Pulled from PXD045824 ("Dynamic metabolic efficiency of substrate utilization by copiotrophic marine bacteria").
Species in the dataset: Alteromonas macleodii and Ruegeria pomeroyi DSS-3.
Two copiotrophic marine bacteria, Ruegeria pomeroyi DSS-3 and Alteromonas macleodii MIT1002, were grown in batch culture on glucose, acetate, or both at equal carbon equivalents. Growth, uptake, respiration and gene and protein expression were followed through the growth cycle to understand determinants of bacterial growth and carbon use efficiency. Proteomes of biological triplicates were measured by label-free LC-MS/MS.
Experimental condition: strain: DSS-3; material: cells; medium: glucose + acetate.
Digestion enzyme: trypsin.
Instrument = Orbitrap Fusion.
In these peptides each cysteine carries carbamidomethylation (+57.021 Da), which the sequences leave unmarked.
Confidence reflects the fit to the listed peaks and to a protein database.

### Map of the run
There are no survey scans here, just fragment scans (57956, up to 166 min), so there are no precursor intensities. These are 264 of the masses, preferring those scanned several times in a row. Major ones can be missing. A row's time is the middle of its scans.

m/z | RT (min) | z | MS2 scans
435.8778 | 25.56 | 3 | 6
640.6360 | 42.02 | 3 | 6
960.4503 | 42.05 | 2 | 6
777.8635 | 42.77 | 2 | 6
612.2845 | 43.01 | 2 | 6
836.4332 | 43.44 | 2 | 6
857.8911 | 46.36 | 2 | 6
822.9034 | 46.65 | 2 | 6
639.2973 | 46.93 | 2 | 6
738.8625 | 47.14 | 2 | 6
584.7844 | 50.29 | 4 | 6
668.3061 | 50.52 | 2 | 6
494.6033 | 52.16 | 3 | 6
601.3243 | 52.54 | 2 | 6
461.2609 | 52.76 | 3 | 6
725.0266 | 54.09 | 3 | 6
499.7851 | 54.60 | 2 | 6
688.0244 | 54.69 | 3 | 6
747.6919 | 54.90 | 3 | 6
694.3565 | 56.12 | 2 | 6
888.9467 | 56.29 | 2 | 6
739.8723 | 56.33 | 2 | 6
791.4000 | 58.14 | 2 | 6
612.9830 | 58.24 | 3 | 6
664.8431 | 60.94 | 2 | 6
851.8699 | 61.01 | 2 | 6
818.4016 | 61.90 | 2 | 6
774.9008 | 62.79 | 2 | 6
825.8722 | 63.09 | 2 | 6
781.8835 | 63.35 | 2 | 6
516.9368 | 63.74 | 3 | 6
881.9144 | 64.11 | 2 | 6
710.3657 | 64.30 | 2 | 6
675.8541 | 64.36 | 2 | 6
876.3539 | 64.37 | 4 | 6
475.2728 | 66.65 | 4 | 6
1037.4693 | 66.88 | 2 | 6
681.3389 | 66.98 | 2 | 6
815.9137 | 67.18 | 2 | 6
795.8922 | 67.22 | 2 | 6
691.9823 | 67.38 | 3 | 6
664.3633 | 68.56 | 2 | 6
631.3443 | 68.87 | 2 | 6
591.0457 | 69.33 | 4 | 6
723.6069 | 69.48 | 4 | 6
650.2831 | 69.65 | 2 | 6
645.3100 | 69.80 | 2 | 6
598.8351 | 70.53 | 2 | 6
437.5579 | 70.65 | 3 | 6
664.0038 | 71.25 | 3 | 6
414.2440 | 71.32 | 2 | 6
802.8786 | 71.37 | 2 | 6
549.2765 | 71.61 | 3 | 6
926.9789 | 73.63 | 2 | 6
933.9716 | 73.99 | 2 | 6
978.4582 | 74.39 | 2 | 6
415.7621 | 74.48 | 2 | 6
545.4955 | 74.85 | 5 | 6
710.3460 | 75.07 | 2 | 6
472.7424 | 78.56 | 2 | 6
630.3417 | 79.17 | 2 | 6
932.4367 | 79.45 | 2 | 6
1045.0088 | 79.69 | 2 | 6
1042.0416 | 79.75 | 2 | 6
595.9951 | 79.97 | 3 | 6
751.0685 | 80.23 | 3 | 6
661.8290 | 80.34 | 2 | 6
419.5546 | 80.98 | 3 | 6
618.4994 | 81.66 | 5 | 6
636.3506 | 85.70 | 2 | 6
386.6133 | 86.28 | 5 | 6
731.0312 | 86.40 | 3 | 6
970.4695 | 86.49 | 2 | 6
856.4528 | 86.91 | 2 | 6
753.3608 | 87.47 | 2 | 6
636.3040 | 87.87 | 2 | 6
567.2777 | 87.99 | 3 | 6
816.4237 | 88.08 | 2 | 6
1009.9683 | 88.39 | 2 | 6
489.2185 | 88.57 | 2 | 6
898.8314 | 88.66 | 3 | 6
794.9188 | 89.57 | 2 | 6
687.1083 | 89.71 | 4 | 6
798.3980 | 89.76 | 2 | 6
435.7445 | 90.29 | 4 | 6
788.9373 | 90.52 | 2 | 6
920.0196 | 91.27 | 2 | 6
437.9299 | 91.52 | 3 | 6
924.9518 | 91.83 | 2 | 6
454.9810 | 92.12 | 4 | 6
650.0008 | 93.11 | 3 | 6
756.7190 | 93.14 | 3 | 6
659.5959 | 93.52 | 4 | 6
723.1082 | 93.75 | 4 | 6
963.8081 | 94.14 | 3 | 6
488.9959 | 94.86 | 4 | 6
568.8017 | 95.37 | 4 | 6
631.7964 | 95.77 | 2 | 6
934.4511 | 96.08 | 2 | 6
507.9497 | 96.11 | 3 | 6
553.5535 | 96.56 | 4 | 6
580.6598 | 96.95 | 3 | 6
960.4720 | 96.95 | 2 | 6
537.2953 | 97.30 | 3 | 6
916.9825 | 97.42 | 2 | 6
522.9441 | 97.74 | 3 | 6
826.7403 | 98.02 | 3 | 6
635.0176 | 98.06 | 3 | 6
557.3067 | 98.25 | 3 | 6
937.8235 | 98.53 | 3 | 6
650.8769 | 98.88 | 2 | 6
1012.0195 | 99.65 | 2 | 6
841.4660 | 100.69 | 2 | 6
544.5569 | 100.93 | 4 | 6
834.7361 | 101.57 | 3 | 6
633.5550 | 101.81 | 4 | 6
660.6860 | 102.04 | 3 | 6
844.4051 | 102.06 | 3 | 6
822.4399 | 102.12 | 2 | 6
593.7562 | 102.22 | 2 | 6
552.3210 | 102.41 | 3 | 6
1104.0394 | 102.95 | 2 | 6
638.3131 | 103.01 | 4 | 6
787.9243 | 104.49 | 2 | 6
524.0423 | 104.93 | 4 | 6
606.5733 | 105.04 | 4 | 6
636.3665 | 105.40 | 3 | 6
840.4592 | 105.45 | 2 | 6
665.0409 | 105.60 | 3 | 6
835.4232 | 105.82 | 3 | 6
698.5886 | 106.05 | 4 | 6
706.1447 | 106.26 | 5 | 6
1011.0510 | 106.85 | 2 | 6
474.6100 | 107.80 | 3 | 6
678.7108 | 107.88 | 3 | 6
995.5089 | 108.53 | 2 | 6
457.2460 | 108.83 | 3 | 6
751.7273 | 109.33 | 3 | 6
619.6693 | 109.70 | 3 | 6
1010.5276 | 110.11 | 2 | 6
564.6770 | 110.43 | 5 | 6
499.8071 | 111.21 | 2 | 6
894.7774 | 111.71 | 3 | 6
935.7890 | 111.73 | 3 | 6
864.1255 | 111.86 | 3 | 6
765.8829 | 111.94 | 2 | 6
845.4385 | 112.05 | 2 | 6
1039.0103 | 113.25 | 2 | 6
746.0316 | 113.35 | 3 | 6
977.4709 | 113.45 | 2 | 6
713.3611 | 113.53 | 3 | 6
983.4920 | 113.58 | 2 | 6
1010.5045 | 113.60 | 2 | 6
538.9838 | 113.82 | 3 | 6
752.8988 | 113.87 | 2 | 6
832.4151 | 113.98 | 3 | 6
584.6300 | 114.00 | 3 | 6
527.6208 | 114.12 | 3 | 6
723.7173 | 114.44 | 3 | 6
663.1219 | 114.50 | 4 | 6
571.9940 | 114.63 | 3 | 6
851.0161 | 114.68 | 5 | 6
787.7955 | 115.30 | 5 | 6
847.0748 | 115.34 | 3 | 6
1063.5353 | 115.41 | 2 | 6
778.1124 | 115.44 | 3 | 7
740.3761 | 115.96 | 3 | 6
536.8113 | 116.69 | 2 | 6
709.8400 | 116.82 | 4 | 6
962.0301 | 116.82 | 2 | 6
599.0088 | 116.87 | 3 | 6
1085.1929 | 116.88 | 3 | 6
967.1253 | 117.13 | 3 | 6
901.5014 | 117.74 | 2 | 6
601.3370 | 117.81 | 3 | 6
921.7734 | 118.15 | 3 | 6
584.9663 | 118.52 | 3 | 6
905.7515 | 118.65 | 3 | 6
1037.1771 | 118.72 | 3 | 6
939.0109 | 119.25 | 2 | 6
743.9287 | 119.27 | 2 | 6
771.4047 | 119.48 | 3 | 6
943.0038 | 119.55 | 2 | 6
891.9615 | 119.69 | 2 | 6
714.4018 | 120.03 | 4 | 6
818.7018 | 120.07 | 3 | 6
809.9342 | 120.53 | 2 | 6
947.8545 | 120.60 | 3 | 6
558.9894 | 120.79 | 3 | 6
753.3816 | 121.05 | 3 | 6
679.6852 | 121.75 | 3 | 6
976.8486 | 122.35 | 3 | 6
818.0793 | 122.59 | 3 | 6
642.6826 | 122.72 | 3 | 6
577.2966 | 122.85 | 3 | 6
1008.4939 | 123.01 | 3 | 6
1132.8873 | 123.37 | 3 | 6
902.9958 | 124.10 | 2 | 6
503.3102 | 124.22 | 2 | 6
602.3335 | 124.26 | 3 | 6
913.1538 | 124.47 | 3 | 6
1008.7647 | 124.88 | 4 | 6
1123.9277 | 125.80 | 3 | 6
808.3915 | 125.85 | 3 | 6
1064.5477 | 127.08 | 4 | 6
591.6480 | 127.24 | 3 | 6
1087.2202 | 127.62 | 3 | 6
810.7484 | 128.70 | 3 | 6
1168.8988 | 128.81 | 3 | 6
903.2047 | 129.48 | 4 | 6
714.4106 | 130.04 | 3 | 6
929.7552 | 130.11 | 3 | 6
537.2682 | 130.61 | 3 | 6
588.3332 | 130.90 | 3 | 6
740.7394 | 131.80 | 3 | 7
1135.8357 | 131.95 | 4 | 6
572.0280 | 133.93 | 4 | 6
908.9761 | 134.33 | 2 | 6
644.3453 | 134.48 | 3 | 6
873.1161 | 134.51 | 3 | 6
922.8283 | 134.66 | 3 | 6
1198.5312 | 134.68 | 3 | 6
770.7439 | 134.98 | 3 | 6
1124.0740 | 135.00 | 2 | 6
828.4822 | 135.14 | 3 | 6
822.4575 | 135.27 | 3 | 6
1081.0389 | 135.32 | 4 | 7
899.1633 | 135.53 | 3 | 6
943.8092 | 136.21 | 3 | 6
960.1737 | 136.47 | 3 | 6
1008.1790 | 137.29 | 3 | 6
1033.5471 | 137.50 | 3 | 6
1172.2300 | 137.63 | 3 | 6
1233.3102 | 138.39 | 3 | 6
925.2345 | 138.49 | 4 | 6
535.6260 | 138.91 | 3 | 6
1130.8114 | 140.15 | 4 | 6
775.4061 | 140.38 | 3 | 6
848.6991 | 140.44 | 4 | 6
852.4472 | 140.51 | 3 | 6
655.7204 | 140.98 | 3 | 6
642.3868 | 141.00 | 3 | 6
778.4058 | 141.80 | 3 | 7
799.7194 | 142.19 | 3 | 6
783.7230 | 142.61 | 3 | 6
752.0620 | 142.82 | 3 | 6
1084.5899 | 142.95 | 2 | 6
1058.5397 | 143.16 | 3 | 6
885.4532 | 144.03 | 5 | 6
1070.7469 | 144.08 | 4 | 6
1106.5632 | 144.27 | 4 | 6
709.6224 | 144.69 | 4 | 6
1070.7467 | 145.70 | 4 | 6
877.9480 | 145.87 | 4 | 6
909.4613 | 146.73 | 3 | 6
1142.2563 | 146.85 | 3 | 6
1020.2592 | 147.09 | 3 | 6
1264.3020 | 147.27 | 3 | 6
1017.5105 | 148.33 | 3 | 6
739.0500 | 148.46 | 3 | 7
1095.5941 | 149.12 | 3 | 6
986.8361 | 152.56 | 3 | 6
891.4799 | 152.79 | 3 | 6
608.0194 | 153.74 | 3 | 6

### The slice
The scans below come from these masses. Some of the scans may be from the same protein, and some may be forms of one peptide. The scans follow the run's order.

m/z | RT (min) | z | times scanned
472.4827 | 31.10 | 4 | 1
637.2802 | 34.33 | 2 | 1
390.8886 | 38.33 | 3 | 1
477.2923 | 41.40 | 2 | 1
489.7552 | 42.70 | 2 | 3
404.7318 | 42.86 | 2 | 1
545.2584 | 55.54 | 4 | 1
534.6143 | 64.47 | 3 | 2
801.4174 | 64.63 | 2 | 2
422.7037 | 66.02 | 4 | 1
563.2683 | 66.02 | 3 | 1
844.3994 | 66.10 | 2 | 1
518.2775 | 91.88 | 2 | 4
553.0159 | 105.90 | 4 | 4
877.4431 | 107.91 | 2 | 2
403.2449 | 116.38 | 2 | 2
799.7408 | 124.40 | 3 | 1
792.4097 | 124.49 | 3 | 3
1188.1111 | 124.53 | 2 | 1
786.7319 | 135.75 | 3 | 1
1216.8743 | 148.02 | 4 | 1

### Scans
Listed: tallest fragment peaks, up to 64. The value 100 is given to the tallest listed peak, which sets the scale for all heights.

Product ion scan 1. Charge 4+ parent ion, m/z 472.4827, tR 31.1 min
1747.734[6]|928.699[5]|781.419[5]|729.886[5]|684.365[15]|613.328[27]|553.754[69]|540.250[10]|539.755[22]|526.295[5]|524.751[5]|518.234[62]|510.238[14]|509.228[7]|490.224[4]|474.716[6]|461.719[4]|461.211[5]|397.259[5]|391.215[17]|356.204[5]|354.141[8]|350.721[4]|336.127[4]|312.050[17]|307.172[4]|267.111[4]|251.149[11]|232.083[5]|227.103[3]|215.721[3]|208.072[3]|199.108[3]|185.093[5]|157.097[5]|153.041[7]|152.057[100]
Fragment annotation: 553.75 b11 2+; 518.23 b10 2+; 613.33 y5; 539.76 y11-NH3 2+; 391.22 y7 2+; 684.37 y6; 251.15 internal HL; 354.14 internal SEH; 509.23 b10-H2O 2+; 157.10 a2; 461.21 b8 2+; 781.42 y7; 526.30 y4; 397.26 y3; 185.09 b2; 267.11 internal EH; 307.17 y5 2+; 199.11 internal PE-CO; 227.10 internal PE
Leading candidate: SPEHNRAEGGAPASEHLK - 90%

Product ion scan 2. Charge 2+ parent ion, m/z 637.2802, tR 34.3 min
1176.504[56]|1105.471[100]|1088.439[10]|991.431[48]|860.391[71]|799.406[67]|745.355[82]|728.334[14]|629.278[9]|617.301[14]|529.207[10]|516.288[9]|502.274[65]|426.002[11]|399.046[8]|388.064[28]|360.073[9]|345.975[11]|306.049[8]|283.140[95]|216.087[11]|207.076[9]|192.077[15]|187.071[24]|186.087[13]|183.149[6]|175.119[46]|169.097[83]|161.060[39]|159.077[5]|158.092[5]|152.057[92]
Fragment annotation: no ion series assigned
Leading candidate: no reliable match

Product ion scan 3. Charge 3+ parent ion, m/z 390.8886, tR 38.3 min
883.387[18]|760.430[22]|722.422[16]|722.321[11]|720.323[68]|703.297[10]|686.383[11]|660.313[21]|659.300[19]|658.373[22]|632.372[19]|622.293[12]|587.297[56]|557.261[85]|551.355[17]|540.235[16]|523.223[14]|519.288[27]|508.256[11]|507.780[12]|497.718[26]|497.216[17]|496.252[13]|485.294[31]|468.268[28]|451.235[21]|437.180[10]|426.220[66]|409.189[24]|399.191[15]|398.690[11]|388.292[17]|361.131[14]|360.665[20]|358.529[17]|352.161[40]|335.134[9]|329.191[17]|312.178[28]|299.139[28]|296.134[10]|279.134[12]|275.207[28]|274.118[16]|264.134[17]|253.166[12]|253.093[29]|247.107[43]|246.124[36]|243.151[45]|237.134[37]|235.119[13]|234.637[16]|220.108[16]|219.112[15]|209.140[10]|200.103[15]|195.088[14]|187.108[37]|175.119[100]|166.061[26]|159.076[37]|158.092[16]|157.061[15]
Fragment annotation: 175.12 y1; 587.30 b5; 243.15 y4 2+; 485.29 y4; 468.27 y4-NH3; 451.24 y8 2+; 234.64 y4-NH3 2+; 158.09 y1-NH3; 253.17 b2-NH3
Leading candidate: LREMGVPGRR - 90%
Looks chimeric with: SAQYYMNHR [z=3] - 159.08 b2; 312.18 y2; 426.22 y3; 557.26 y4; 720.32 y5; 883.39 y6

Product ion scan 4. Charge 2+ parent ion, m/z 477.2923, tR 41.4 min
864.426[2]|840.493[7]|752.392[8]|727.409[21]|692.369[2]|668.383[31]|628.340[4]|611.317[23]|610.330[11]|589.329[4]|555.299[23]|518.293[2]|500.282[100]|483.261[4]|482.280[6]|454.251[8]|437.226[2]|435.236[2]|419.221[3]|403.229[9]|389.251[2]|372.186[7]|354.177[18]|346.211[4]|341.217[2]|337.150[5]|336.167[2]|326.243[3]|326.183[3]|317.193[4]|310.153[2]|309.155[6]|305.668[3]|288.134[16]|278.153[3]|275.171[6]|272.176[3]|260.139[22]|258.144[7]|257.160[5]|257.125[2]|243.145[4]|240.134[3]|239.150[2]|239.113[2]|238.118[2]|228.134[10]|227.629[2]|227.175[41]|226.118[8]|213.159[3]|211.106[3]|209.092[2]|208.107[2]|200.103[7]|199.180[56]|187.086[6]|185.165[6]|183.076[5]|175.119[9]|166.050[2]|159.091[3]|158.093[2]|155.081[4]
Fragment annotation: 500.28 y5; 199.18 a2; 227.18 b2; 611.32 y6-NH3; 727.41 y7; 354.18 internal QPGA; 228.13 internal VQ; 403.23 y4; 226.12 internal QP; 258.14 y2-NH3; 840.49 y8; 185.17 internal LV-CO; 275.17 y2; 257.16 y2-H2O; 155.08 internal PG; 346.21 y3; 483.26 y5-NH3; 628.34 y6; 213.16 internal LV; 326.24 b3; 341.22 internal LVQ; 257.13 internal GAQ
Leading candidate: ILVQPGAQK - 99%
Looks chimeric with: AQYAETIR [z=2] - 175.12 y1; 200.10 b2; 389.25 y3; 518.29 y4; 589.33 y5; 752.39 y6

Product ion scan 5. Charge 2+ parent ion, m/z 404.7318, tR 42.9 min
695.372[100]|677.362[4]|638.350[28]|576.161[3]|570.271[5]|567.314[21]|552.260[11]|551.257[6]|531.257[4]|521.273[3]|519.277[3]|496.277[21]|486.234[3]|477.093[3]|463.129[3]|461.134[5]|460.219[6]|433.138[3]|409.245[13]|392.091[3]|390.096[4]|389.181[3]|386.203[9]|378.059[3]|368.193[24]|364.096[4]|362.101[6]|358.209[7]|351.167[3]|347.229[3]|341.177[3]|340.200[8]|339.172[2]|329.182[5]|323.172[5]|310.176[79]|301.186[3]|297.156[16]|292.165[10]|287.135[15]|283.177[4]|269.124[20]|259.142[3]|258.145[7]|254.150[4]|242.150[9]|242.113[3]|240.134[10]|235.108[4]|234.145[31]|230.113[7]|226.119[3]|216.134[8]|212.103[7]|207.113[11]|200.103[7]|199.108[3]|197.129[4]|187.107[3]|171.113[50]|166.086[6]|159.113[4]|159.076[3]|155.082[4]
Fragment annotation: 695.37 y7; 310.18 y2; 171.11 b2; 638.35 y6; 496.28 y4; 567.31 y5; 287.14 internal GAAS; 409.25 y3; 292.17 y2-H2O; 240.13 internal ASV-H2O; 242.15 b3; 212.10 internal AAS-H2O; 258.15 internal ASV; 230.11 internal AAS; 200.10 internal GAA; 329.18 internal AASV; 159.11 internal SV-CO; 677.36 y7-H2O; 159.08 internal AS; 187.11 internal SV
Leading candidate: LGAASVYK - 99%

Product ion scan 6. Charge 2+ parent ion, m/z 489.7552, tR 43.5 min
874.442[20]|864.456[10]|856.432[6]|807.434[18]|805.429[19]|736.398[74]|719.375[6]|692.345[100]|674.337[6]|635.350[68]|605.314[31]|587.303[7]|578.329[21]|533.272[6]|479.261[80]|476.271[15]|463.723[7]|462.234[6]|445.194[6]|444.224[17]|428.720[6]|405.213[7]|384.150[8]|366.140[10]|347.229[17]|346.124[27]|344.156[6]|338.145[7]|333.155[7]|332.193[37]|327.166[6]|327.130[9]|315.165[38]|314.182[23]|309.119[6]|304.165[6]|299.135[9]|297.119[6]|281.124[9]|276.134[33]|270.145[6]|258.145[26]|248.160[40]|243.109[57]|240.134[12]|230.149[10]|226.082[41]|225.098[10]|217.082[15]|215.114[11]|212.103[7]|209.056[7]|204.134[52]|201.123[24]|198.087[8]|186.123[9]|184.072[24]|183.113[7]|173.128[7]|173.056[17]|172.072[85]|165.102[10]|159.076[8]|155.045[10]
Fragment annotation: 172.07 b2; 479.26 y4; 736.40 y7; 635.35 y6; 243.11 b3; 204.13 y2; 226.08 b3-NH3; 315.17 y3-NH3; 332.19 y3; 276.13 internal FQ; 258.15 internal TGV; 314.18 y3-H2O; 578.33 y5; 807.43 y8; 240.13 internal TGV-H2O; 215.11 a3; 864.46 y9; 155.05 b2-NH3; 225.10 b3-H2O; 327.13 b4-NH3; 186.12 y2-H2O; 159.08 internal TG; 384.15 b5-NH3; 405.21 internal TGVF; 333.16 internal FQG; 719.38 y7-NH3; 462.23 y4-NH3; 344.16 b4; 304.17 internal GVF
Leading candidate: NGATGVFQGK - 99%
Looks chimeric with: GDLSEEVTK [z=2] - 173.06 b2; 248.16 y2; 347.23 y3; 476.27 y4; 605.31 y5; 692.35 y6; 805.43 y7

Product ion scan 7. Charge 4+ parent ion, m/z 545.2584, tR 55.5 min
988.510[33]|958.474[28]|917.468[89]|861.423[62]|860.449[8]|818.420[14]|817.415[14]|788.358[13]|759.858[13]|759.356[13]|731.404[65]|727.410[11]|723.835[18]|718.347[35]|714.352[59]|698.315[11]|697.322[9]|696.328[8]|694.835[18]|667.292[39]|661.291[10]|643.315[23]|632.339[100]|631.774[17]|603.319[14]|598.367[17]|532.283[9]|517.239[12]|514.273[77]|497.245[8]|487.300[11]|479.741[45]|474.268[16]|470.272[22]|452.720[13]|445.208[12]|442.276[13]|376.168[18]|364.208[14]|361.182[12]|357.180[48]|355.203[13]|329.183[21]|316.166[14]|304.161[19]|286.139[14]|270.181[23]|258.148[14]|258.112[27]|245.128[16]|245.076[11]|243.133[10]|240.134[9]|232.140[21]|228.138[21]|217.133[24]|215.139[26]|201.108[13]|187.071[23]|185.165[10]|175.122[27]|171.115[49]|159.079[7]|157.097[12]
Fragment annotation: no ion series assigned
Leading candidate: none found

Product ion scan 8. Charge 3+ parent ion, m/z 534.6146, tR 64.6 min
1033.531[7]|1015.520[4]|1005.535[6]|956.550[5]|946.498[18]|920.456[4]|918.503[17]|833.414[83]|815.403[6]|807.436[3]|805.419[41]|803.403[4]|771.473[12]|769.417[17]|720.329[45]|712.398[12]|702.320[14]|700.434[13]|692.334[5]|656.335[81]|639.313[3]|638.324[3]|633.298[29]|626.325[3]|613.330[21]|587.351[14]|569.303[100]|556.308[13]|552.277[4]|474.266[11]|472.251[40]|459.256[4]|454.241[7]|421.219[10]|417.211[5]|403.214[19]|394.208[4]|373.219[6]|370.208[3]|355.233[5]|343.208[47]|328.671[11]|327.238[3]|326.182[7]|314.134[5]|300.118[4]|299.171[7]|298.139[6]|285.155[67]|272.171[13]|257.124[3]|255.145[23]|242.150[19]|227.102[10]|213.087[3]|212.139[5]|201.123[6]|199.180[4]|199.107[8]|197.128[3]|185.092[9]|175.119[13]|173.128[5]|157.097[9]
Fragment annotation: 569.30 y5; 833.41 b7; 656.34 y6; 285.16 y5 2+; 343.21 y3; 720.33 b6; 805.42 a7; 472.25 y4; 633.30 b5; 255.15 y2-NH3; 946.50 b8; 769.42 y7; 918.50 a8; 702.32 b6-H2O; 175.12 y1; 272.17 y2; 328.67 y6 2+; 227.10 internal PE; 421.22 b3; 157.10 internal SP-CO; 185.09 internal SP; 199.11 internal PE-CO; 1033.53 b9; 326.18 y3-NH3; 454.24 y4-H2O; 815.40 b7-H2O; 1005.54 a9; 298.14 internal PEA; 201.12 internal SL; 314.13 internal SPE; 173.13 internal SL-CO; 417.21 b7 2+; 692.33 a6; 1015.52 b9-H2O; 552.28 y5-NH3; 300.12 internal PDS; 639.31 y6-NH3; 213.09 internal PD; 638.32 y6-H2O
Leading candidate: YTRPDSLISPEAPR - 99%
Looks chimeric with: GALLVGPPGTGK [z=2] - 242.15 b3; 355.23 b4; 459.26 y5; 556.31 y6; 613.33 y7; 712.40 y8

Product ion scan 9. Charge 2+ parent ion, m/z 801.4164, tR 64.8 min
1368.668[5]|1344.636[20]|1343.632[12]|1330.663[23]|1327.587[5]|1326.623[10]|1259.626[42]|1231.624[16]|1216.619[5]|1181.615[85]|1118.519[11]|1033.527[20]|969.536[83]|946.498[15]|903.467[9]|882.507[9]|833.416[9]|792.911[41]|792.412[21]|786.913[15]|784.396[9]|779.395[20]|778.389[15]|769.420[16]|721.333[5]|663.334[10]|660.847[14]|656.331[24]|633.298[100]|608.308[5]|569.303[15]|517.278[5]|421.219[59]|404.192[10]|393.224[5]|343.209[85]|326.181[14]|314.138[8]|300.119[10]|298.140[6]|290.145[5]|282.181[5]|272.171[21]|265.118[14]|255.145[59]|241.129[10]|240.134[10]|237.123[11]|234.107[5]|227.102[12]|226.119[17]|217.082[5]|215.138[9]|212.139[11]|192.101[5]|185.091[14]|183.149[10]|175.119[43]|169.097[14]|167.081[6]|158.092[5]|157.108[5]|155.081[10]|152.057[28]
Same neutral mass as scan 8, in a different charge state and at about the same time. Recurring here: scan 8's b8, b9, y1, y2, y3, y5, y6 and y7.
Fragment annotation: 633.30 b5; 343.21 y3; 1181.62 y11; 969.54 y9; 421.22 b3; 255.15 y2-NH3; 175.12 y1; 1259.63 b11; 792.91 precursor-NH3 2+; 656.33 y6; 1330.66 b12; 792.41 precursor-H2O 2+; 272.17 y2; 1033.53 b9; 769.42 y7; 1231.62 a11; 569.30 y5; 946.50 b8; 169.10 internal AP; 660.85 y12-NH3 2+; 326.18 y3-NH3; 185.09 internal SP; 265.12 b2; 227.10 internal PE; 237.12 a2; 404.19 b3-NH3; 300.12 internal PDS; 882.51 y8; 833.42 b7; 298.14 internal PEA; 167.08 internal SP-H2O; 157.11 y1-H2O; 158.09 y1-NH3; 393.22 a3
Leading candidate: YTRPDSLISPEAPR - 99%

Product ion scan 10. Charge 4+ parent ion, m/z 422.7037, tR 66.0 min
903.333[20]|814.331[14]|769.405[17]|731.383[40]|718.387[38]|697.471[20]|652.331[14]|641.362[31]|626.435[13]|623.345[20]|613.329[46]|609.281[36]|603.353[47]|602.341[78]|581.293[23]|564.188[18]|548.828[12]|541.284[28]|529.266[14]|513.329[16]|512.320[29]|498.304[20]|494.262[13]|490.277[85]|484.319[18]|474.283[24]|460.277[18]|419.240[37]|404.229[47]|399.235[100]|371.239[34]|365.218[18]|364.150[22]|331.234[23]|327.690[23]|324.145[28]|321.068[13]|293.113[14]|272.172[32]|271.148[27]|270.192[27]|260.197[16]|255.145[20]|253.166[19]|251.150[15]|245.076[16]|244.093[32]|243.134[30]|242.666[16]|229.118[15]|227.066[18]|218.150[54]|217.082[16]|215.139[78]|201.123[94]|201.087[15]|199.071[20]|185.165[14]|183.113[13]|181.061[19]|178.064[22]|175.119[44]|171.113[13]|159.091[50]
Fragment annotation: 201.12 y2-NH3; 215.14 a2; 218.15 y2; 159.09 immonium W; 404.23 y3; 609.28 y9 2+; 243.13 b2; 541.28 y4; 271.15 y4 2+; 327.69 y5 2+; 564.19 internal CCKD; 769.41 y6; 529.27 y8 2+
Leading candidate: IEDICCKDIHWAK - 99%
Looks chimeric with: LRELEYEALK [z=3] - 260.20 y2; 270.19 b2; 331.23 y3; 399.24 b3; 460.28 y4; 512.32 b4; 641.36 b5

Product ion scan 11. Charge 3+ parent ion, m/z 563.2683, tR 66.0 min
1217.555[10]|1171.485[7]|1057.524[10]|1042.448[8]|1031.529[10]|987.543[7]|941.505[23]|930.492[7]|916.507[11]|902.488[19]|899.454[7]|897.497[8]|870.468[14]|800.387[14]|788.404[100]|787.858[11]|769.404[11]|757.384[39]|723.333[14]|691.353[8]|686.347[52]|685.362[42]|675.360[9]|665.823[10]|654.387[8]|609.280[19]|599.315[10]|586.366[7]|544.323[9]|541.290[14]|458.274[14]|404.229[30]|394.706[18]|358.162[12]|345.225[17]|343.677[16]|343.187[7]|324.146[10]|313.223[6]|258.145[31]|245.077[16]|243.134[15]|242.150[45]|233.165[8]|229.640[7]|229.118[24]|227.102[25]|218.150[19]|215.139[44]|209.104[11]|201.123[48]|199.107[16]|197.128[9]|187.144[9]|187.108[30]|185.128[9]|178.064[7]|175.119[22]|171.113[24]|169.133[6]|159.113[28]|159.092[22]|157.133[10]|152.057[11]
Same neutral mass as scan 10, at another charge and at about the same time. Shared peaks include scan 10's b2, y2, y3, y4, y6 and y9 2+.
Fragment annotation: 201.12 y2-NH3; 215.14 a2; 404.23 y3; 159.09 immonium W; 609.28 y9 2+; 218.15 y2; 243.13 b2; 723.33 y11 2+; 541.29 y4; 358.16 b3; 787.86 y12 2+; 769.40 y6; 1057.52 y8; 665.82 y10 2+; 1217.56 y9; 897.50 y7
Leading candidate: IEDICCKDIHWAK - 99%

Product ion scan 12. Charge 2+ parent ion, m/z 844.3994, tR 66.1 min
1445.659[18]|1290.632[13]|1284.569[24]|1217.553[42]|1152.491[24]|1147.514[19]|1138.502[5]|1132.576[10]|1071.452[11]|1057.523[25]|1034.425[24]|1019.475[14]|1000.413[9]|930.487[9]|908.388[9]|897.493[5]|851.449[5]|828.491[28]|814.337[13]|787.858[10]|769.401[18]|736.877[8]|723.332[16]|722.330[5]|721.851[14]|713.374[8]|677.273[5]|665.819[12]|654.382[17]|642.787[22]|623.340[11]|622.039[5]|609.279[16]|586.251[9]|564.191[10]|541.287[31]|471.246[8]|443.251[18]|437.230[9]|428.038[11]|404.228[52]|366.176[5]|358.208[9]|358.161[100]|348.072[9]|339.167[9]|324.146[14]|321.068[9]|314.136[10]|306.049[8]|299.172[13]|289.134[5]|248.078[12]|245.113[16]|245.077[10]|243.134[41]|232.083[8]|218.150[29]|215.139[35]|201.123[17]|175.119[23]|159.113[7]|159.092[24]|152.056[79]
The same neutral mass as scan 11, in a different charge state and at about the same time. Shared peaks include that scan's y6, y7, y8, y9, y9 2+, y10 2+, y11 2+ and y12 2+.
Fragment annotation: 358.16 b3; 404.23 y3; 1217.55 y9; 243.13 b2; 215.14 a2; 541.29 y4; 218.15 y2; 1057.52 y8; 1034.43 b8; 1284.57 b10; 159.09 immonium W; 642.79 b10 2+; 1147.51 b9; 769.40 y6; 443.25 a4; 1445.66 y11; 201.12 y2-NH3; 609.28 y9 2+; 723.33 y11 2+; 324.15 internal HW; 665.82 y10 2+; 245.08 internal ED; 564.19 internal CCKD; 787.86 y12 2+; 437.23 internal IHW; 321.07 internal CC; 471.25 b4; 366.18 internal DIH; 289.13 internal CK; 897.49 y7
Leading candidate: IEDICCKDIHWAK - 99%

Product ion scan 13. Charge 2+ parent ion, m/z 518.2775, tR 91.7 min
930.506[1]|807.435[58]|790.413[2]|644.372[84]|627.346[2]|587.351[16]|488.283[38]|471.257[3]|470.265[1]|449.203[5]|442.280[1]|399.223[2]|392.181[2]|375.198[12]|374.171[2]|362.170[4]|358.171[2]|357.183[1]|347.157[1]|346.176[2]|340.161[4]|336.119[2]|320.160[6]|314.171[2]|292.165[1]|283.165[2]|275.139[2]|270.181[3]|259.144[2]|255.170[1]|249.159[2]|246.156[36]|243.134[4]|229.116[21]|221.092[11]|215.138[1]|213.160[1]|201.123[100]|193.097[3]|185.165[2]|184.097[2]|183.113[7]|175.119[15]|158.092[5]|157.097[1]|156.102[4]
Fragment annotation: 201.12 a2; 644.37 y6; 807.44 y7; 488.28 y4; 246.16 y2; 229.12 b2; 587.35 y5; 175.12 y1; 375.20 y3; 221.09 internal YG; 320.16 internal YGV; 449.20 b4; 158.09 y1-NH3; 243.13 internal LE; 471.26 y4-NH3; 270.18 internal GVL; 193.10 internal YG-CO; 392.18 b3; 358.17 y3-NH3; 627.35 y6-NH3; 399.22 internal GVLE; 185.17 internal VL-CO; 374.17 b3-H2O; 314.17 internal LEA; 213.16 internal VL; 215.14 internal LE-CO; 157.10 internal GV
Leading candidate: DLYGVLEAR - 99%

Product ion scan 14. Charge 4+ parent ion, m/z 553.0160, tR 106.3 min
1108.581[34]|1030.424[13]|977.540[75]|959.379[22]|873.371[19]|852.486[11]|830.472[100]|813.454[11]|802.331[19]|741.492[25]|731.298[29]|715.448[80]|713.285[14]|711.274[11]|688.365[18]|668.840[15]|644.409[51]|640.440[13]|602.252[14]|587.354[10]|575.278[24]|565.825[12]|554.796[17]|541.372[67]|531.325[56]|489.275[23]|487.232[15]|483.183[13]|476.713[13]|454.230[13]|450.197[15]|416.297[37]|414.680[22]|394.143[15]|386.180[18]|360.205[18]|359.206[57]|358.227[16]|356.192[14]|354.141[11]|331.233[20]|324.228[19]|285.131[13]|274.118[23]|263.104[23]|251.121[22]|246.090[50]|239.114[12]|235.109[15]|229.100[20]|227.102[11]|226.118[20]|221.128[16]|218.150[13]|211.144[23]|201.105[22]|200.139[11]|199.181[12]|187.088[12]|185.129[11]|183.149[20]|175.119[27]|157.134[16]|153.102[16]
Fragment annotation: 830.47 y7; 715.45 y6; 977.54 y8; 531.33 y4; 644.41 y5; 416.30 y3; 1108.58 y9; 489.28 y8 2+; 226.12 b3-H2O; 873.37 b8; 386.18 internal TFH; 554.80 y9 2+; 358.23 y6 2+; 668.84 y11 2+; 394.14 internal MFD; 483.18 internal HTDE; 476.71 b9-H2O 2+; 200.14 y3-NH3 2+; 354.14 internal HTD
Leading candidate: AATFHTDEPMMFDAIDRLK - 90%
Looks chimeric with: MNIAGLNAQTVPILAK [z=3] - 218.15 y2; 246.09 b2; 331.23 y3; 487.23 b5; 541.37 y5; 640.44 y6

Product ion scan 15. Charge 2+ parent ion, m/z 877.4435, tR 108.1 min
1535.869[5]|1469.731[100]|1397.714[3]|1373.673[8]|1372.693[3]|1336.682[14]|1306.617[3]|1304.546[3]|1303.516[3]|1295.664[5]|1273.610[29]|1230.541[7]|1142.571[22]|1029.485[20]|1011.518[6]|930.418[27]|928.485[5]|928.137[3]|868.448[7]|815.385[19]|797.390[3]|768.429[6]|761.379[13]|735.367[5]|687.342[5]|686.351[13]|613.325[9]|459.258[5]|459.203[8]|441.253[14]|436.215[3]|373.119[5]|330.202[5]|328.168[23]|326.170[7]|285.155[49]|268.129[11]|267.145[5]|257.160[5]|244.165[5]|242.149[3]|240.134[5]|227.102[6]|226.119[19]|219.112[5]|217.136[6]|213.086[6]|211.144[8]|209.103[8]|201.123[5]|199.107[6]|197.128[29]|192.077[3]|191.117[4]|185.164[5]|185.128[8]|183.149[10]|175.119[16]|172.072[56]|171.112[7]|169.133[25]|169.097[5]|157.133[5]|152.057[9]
Fragment annotation: 1469.73 y13; 172.07 b2; 285.16 b3; 1273.61 y11; 197.13 internal PV; 930.42 y8; 169.13 internal PV-CO; 328.17 internal PVM; 1142.57 y10; 1029.49 y9; 815.39 y7; 441.25 internal IPVM; 686.35 y6; 268.13 b3-NH3; 183.15 internal IP-CO; 459.20 y4; 211.14 internal IP; 868.45 precursor-H2O 2+; 326.17 internal PLD; 171.11 internal GI; 257.16 a3; 735.37 y13 2+; 1295.66 b12; 267.15 b3-H2O; 1372.69 y12; 797.39 y7-H2O
Leading candidate: NGIPVMLVDEARPLDD - 99%

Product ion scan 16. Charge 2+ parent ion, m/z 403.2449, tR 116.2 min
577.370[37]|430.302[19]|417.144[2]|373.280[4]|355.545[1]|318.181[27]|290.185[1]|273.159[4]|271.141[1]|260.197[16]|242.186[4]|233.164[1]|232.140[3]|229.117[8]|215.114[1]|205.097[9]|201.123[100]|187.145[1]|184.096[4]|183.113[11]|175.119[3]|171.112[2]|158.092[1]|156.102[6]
Fragment annotation: 201.12 a2; 577.37 y5; 318.18 internal LFG; 430.30 y4; 260.20 y2; 205.10 internal FG; 229.12 b2; 242.19 y2-H2O; 373.28 y3; 171.11 internal GL
Leading candidate: DLFGLLK - 99%

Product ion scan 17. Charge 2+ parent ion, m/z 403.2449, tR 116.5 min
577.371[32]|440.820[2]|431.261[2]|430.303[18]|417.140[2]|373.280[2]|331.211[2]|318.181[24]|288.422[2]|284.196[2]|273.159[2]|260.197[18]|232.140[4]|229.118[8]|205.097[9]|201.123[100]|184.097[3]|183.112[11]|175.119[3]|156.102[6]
The same precursor as scan 16 and at about the same time. Recurring here: scan 16's b2, y2, y3, y4 and y5.
Fragment annotation: 201.12 a2; 577.37 y5; 318.18 internal LFG; 260.20 y2; 430.30 y4; 205.10 internal FG; 229.12 b2; 373.28 y3; 284.20 internal GLL
Leading candidate: DLFGLLK - 98%

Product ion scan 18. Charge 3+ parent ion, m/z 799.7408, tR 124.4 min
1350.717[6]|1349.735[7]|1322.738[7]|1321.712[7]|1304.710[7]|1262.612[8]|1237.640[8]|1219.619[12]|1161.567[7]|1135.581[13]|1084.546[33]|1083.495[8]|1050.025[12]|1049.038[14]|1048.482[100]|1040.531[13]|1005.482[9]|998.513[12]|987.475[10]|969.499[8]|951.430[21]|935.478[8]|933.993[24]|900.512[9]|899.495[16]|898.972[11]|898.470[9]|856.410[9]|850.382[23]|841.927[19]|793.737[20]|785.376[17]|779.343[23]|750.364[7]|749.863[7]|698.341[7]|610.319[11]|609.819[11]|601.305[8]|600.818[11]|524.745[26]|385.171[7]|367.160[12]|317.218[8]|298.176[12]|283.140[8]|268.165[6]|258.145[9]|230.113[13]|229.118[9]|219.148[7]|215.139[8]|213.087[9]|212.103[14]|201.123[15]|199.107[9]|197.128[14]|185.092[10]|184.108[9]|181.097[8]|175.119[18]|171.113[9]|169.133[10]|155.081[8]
Fragment annotation: no ion series assigned
Leading candidate: unknown

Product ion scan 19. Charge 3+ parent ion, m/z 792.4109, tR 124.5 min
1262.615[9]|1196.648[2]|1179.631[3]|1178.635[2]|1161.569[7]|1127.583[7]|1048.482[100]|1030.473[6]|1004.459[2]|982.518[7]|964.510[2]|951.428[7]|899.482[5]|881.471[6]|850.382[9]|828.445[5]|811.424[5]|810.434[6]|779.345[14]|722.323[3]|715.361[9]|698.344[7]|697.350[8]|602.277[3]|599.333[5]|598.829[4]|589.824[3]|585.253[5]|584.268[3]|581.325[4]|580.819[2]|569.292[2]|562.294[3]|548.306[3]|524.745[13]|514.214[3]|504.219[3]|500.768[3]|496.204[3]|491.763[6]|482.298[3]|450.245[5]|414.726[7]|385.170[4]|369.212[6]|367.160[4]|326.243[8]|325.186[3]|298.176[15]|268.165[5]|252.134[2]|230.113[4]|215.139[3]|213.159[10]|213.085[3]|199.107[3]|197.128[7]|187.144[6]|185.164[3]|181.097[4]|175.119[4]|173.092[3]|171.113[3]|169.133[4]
Fragment annotation: 1048.48 y10; 779.35 y7; 524.75 y10 2+; 1262.62 y12; 715.36 b7; 850.38 y8; 697.35 b7-H2O; 951.43 y9; 1161.57 y11; 982.52 b10-H2O; 197.13 internal TL-H2O; 1030.47 y10-H2O; 881.47 b9-H2O; 187.14 internal TL-CO; 810.43 b8-H2O; 585.25 b6-NH3; 899.48 b9; 828.45 b8; 811.42 b8-NH3; 230.11 b2; 385.17 b4-NH3; 181.10 internal PT-H2O; 175.12 y1; 199.11 internal PT; 602.28 b6; 171.11 internal PT-CO; 173.09 internal TA; 584.27 b6-H2O; 722.32 y6; 562.29 y5; 215.14 internal TL; 213.09 b2-NH3; 514.21 b5-NH3; 1196.65 b12-H2O
Leading candidate: QTATEALLATLTLPTAGCTQSAR - 99%

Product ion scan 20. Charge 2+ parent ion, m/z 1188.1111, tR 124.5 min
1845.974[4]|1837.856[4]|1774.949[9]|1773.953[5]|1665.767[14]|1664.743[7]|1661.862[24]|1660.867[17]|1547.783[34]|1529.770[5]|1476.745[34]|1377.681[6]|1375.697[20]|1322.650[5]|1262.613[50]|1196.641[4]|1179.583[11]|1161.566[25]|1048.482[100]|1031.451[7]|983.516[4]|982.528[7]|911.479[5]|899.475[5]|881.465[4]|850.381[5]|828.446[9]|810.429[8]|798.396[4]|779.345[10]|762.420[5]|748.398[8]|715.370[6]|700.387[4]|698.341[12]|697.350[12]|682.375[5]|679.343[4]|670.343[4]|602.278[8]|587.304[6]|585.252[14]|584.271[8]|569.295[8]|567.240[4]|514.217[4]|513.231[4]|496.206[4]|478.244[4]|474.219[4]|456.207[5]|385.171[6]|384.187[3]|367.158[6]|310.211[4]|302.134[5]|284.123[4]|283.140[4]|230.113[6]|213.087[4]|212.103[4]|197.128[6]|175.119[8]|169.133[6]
Same neutral mass as scan 19, at another charge and at about the same time. The peaks in common include that scan's b8, b9, y1, y7, y8, y10, y11 and y12.
Fragment annotation: 1048.48 y10; 1262.61 y12; 1476.75 y14; 1547.78 y15; 1161.57 y11; 1661.86 y16 isotope; 1375.70 y13; 1660.87 y16; 585.25 b6-NH3; 697.35 b7-H2O; 698.34 b7-NH3; 779.35 y7; 828.45 b8; 1774.95 y17 isotope; 175.12 y1; 810.43 b8-H2O; 584.27 b6-H2O; 602.28 b6; 1031.45 y10-NH3; 982.53 b10-H2O; 385.17 b4-NH3; 230.11 b2; 1529.77 y15-H2O; 302.13 internal ATE; 850.38 y8; 899.48 b9; 1773.95 y17; 881.47 b9-H2O; 514.22 b5-NH3; 1196.64 b12-H2O; 513.23 b5-H2O; 212.10 b2-H2O; 283.14 b3-H2O; 284.12 b3-NH3; 213.09 b2-NH3; 679.34 y13-H2O 2+; 384.19 b4-H2O
Leading candidate: QTATEALLATLTLPTAGCTQSAR - 99%

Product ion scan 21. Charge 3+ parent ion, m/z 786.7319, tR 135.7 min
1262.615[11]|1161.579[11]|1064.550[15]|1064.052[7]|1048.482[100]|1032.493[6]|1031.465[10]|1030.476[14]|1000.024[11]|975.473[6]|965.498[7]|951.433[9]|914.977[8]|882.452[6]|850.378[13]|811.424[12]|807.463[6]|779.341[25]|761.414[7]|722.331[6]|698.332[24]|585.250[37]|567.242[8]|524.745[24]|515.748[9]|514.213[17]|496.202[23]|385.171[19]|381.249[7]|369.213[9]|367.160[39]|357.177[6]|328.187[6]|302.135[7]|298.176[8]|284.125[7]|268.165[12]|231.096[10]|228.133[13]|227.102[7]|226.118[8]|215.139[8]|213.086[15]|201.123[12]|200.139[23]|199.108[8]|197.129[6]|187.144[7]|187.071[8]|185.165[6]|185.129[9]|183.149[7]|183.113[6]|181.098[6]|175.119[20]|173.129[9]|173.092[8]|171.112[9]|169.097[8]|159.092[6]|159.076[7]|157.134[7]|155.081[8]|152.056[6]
Against scan 20, this peptide measures about 17.03 Da lighter. Shared peaks include scan 20's y1, y7, y8, y10, y11 and y12. Shifted by that mass: scan 20's b2 to 213.09, b6 to 585.25, b8 to 811.42, b9 to 882.45.
Fragment annotation: 1048.48 y10; 367.16 b4-H2O; 585.25 b6; 779.34 y7; 698.33 b7; 524.75 y10 2+; 496.20 b5-H2O; 175.12 y1; 385.17 b4; 514.21 b5; 213.09 b2; 1064.55 y21-H2O 2+; 1030.48 y10-H2O; 850.38 y8; 811.42 b8; 1161.58 y11; 1262.62 y12; 231.10 internal TE; 1031.47 y10-NH3; 171.11 internal PT-CO; 951.43 y9; 185.13 internal AL; 515.75 y10-H2O 2+; 173.09 internal TA; 199.11 internal PT; 215.14 internal TL; 567.24 b6-H2O; 155.08 internal TA-H2O; 157.13 internal AL-CO; 159.08 internal SA; 187.14 internal TL-CO; 302.14 internal ATE; 284.13 b3; 965.50 b10-H2O; 722.33 y6; 181.10 internal PT-H2O; 882.45 b9; 357.18 a4; 197.13 internal TL-H2O
Leading candidate: (pyro)-QTATEALLATLTLPTAGCTQSAR - 90%

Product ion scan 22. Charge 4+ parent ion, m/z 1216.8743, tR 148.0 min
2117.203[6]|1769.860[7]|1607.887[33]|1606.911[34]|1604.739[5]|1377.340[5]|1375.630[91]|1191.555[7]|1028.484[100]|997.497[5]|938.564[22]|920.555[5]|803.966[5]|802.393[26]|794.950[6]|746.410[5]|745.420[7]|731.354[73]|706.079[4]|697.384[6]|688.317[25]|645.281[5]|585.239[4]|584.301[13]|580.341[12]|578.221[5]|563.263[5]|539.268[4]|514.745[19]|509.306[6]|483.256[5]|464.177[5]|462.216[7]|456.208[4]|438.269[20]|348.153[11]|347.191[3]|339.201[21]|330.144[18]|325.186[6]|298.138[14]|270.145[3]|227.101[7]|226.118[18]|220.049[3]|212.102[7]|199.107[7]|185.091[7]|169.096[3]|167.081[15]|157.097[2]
Fragment annotation: no ion series assigned
Leading candidate: none found

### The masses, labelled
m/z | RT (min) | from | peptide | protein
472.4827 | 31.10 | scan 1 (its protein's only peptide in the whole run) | SPEHNRAEGGAPASEHLK | Murein endopeptidase K (Q5LM88) (rests on one peptide)
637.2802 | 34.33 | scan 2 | unlabelled | -
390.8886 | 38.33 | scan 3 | LREMGVPGRR | FeS assembly protein SufD (Q5LRV6)
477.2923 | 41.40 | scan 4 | ILVQPGAQK | FeS assembly protein SufD (Q5LRV6)
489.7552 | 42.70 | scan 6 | NGATGVFQGK | FeS assembly protein SufD (Q5LRV6)
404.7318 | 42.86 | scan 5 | LGAASVYK | FeS assembly protein SufD (Q5LRV6)
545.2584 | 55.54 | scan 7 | unlabelled | -
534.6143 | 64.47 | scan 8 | YTRPDSLISPEAPR | FeS assembly protein SufD (Q5LRV6)
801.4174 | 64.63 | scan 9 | YTRPDSLISPEAPR | FeS assembly protein SufD (Q5LRV6)
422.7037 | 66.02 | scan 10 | IEDICCKDIHWAK | FeS assembly protein SufD (Q5LRV6)
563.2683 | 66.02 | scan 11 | IEDICCKDIHWAK | FeS assembly protein SufD (Q5LRV6)
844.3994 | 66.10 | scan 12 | IEDICCKDIHWAK | FeS assembly protein SufD (Q5LRV6)
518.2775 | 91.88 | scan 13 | DLYGVLEAR | FeS assembly protein SufD (Q5LRV6)
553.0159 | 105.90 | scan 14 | AATFHTDEPMMFDAIDRLK | FeS assembly protein SufD (Q5LRV6)
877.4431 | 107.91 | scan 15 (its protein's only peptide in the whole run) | NGIPVMLVDEARPLDD | SPO3421 (rests on one peptide)
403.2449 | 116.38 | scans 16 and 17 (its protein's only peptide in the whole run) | DLFGLLK | Transcriptional regulator, LuxR family (Q5LT04) (rests on one peptide)
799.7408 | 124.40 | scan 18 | unlabelled | -
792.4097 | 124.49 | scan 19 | QTATEALLATLTLPTAGCTQSAR | FeS assembly protein SufD (Q5LRV6)
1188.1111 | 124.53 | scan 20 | QTATEALLATLTLPTAGCTQSAR | FeS assembly protein SufD (Q5LRV6)
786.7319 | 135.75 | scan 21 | (pyro)-QTATEALLATLTLPTAGCTQSAR | FeS assembly protein SufD (Q5LRV6)
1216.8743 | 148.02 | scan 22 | unlabelled | -

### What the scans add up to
- Scans 3, 4, 5, 6, 8, 9, 10, 11, 12, 13, 14, 19, 20 and 21: 9 peptides of FeS assembly protein SufD (SPO2017, Q5LRV6). These scans cover residues 8-30, 37-46, 52-84, 110-131, 239-246 and 311-329 of its 426 residues.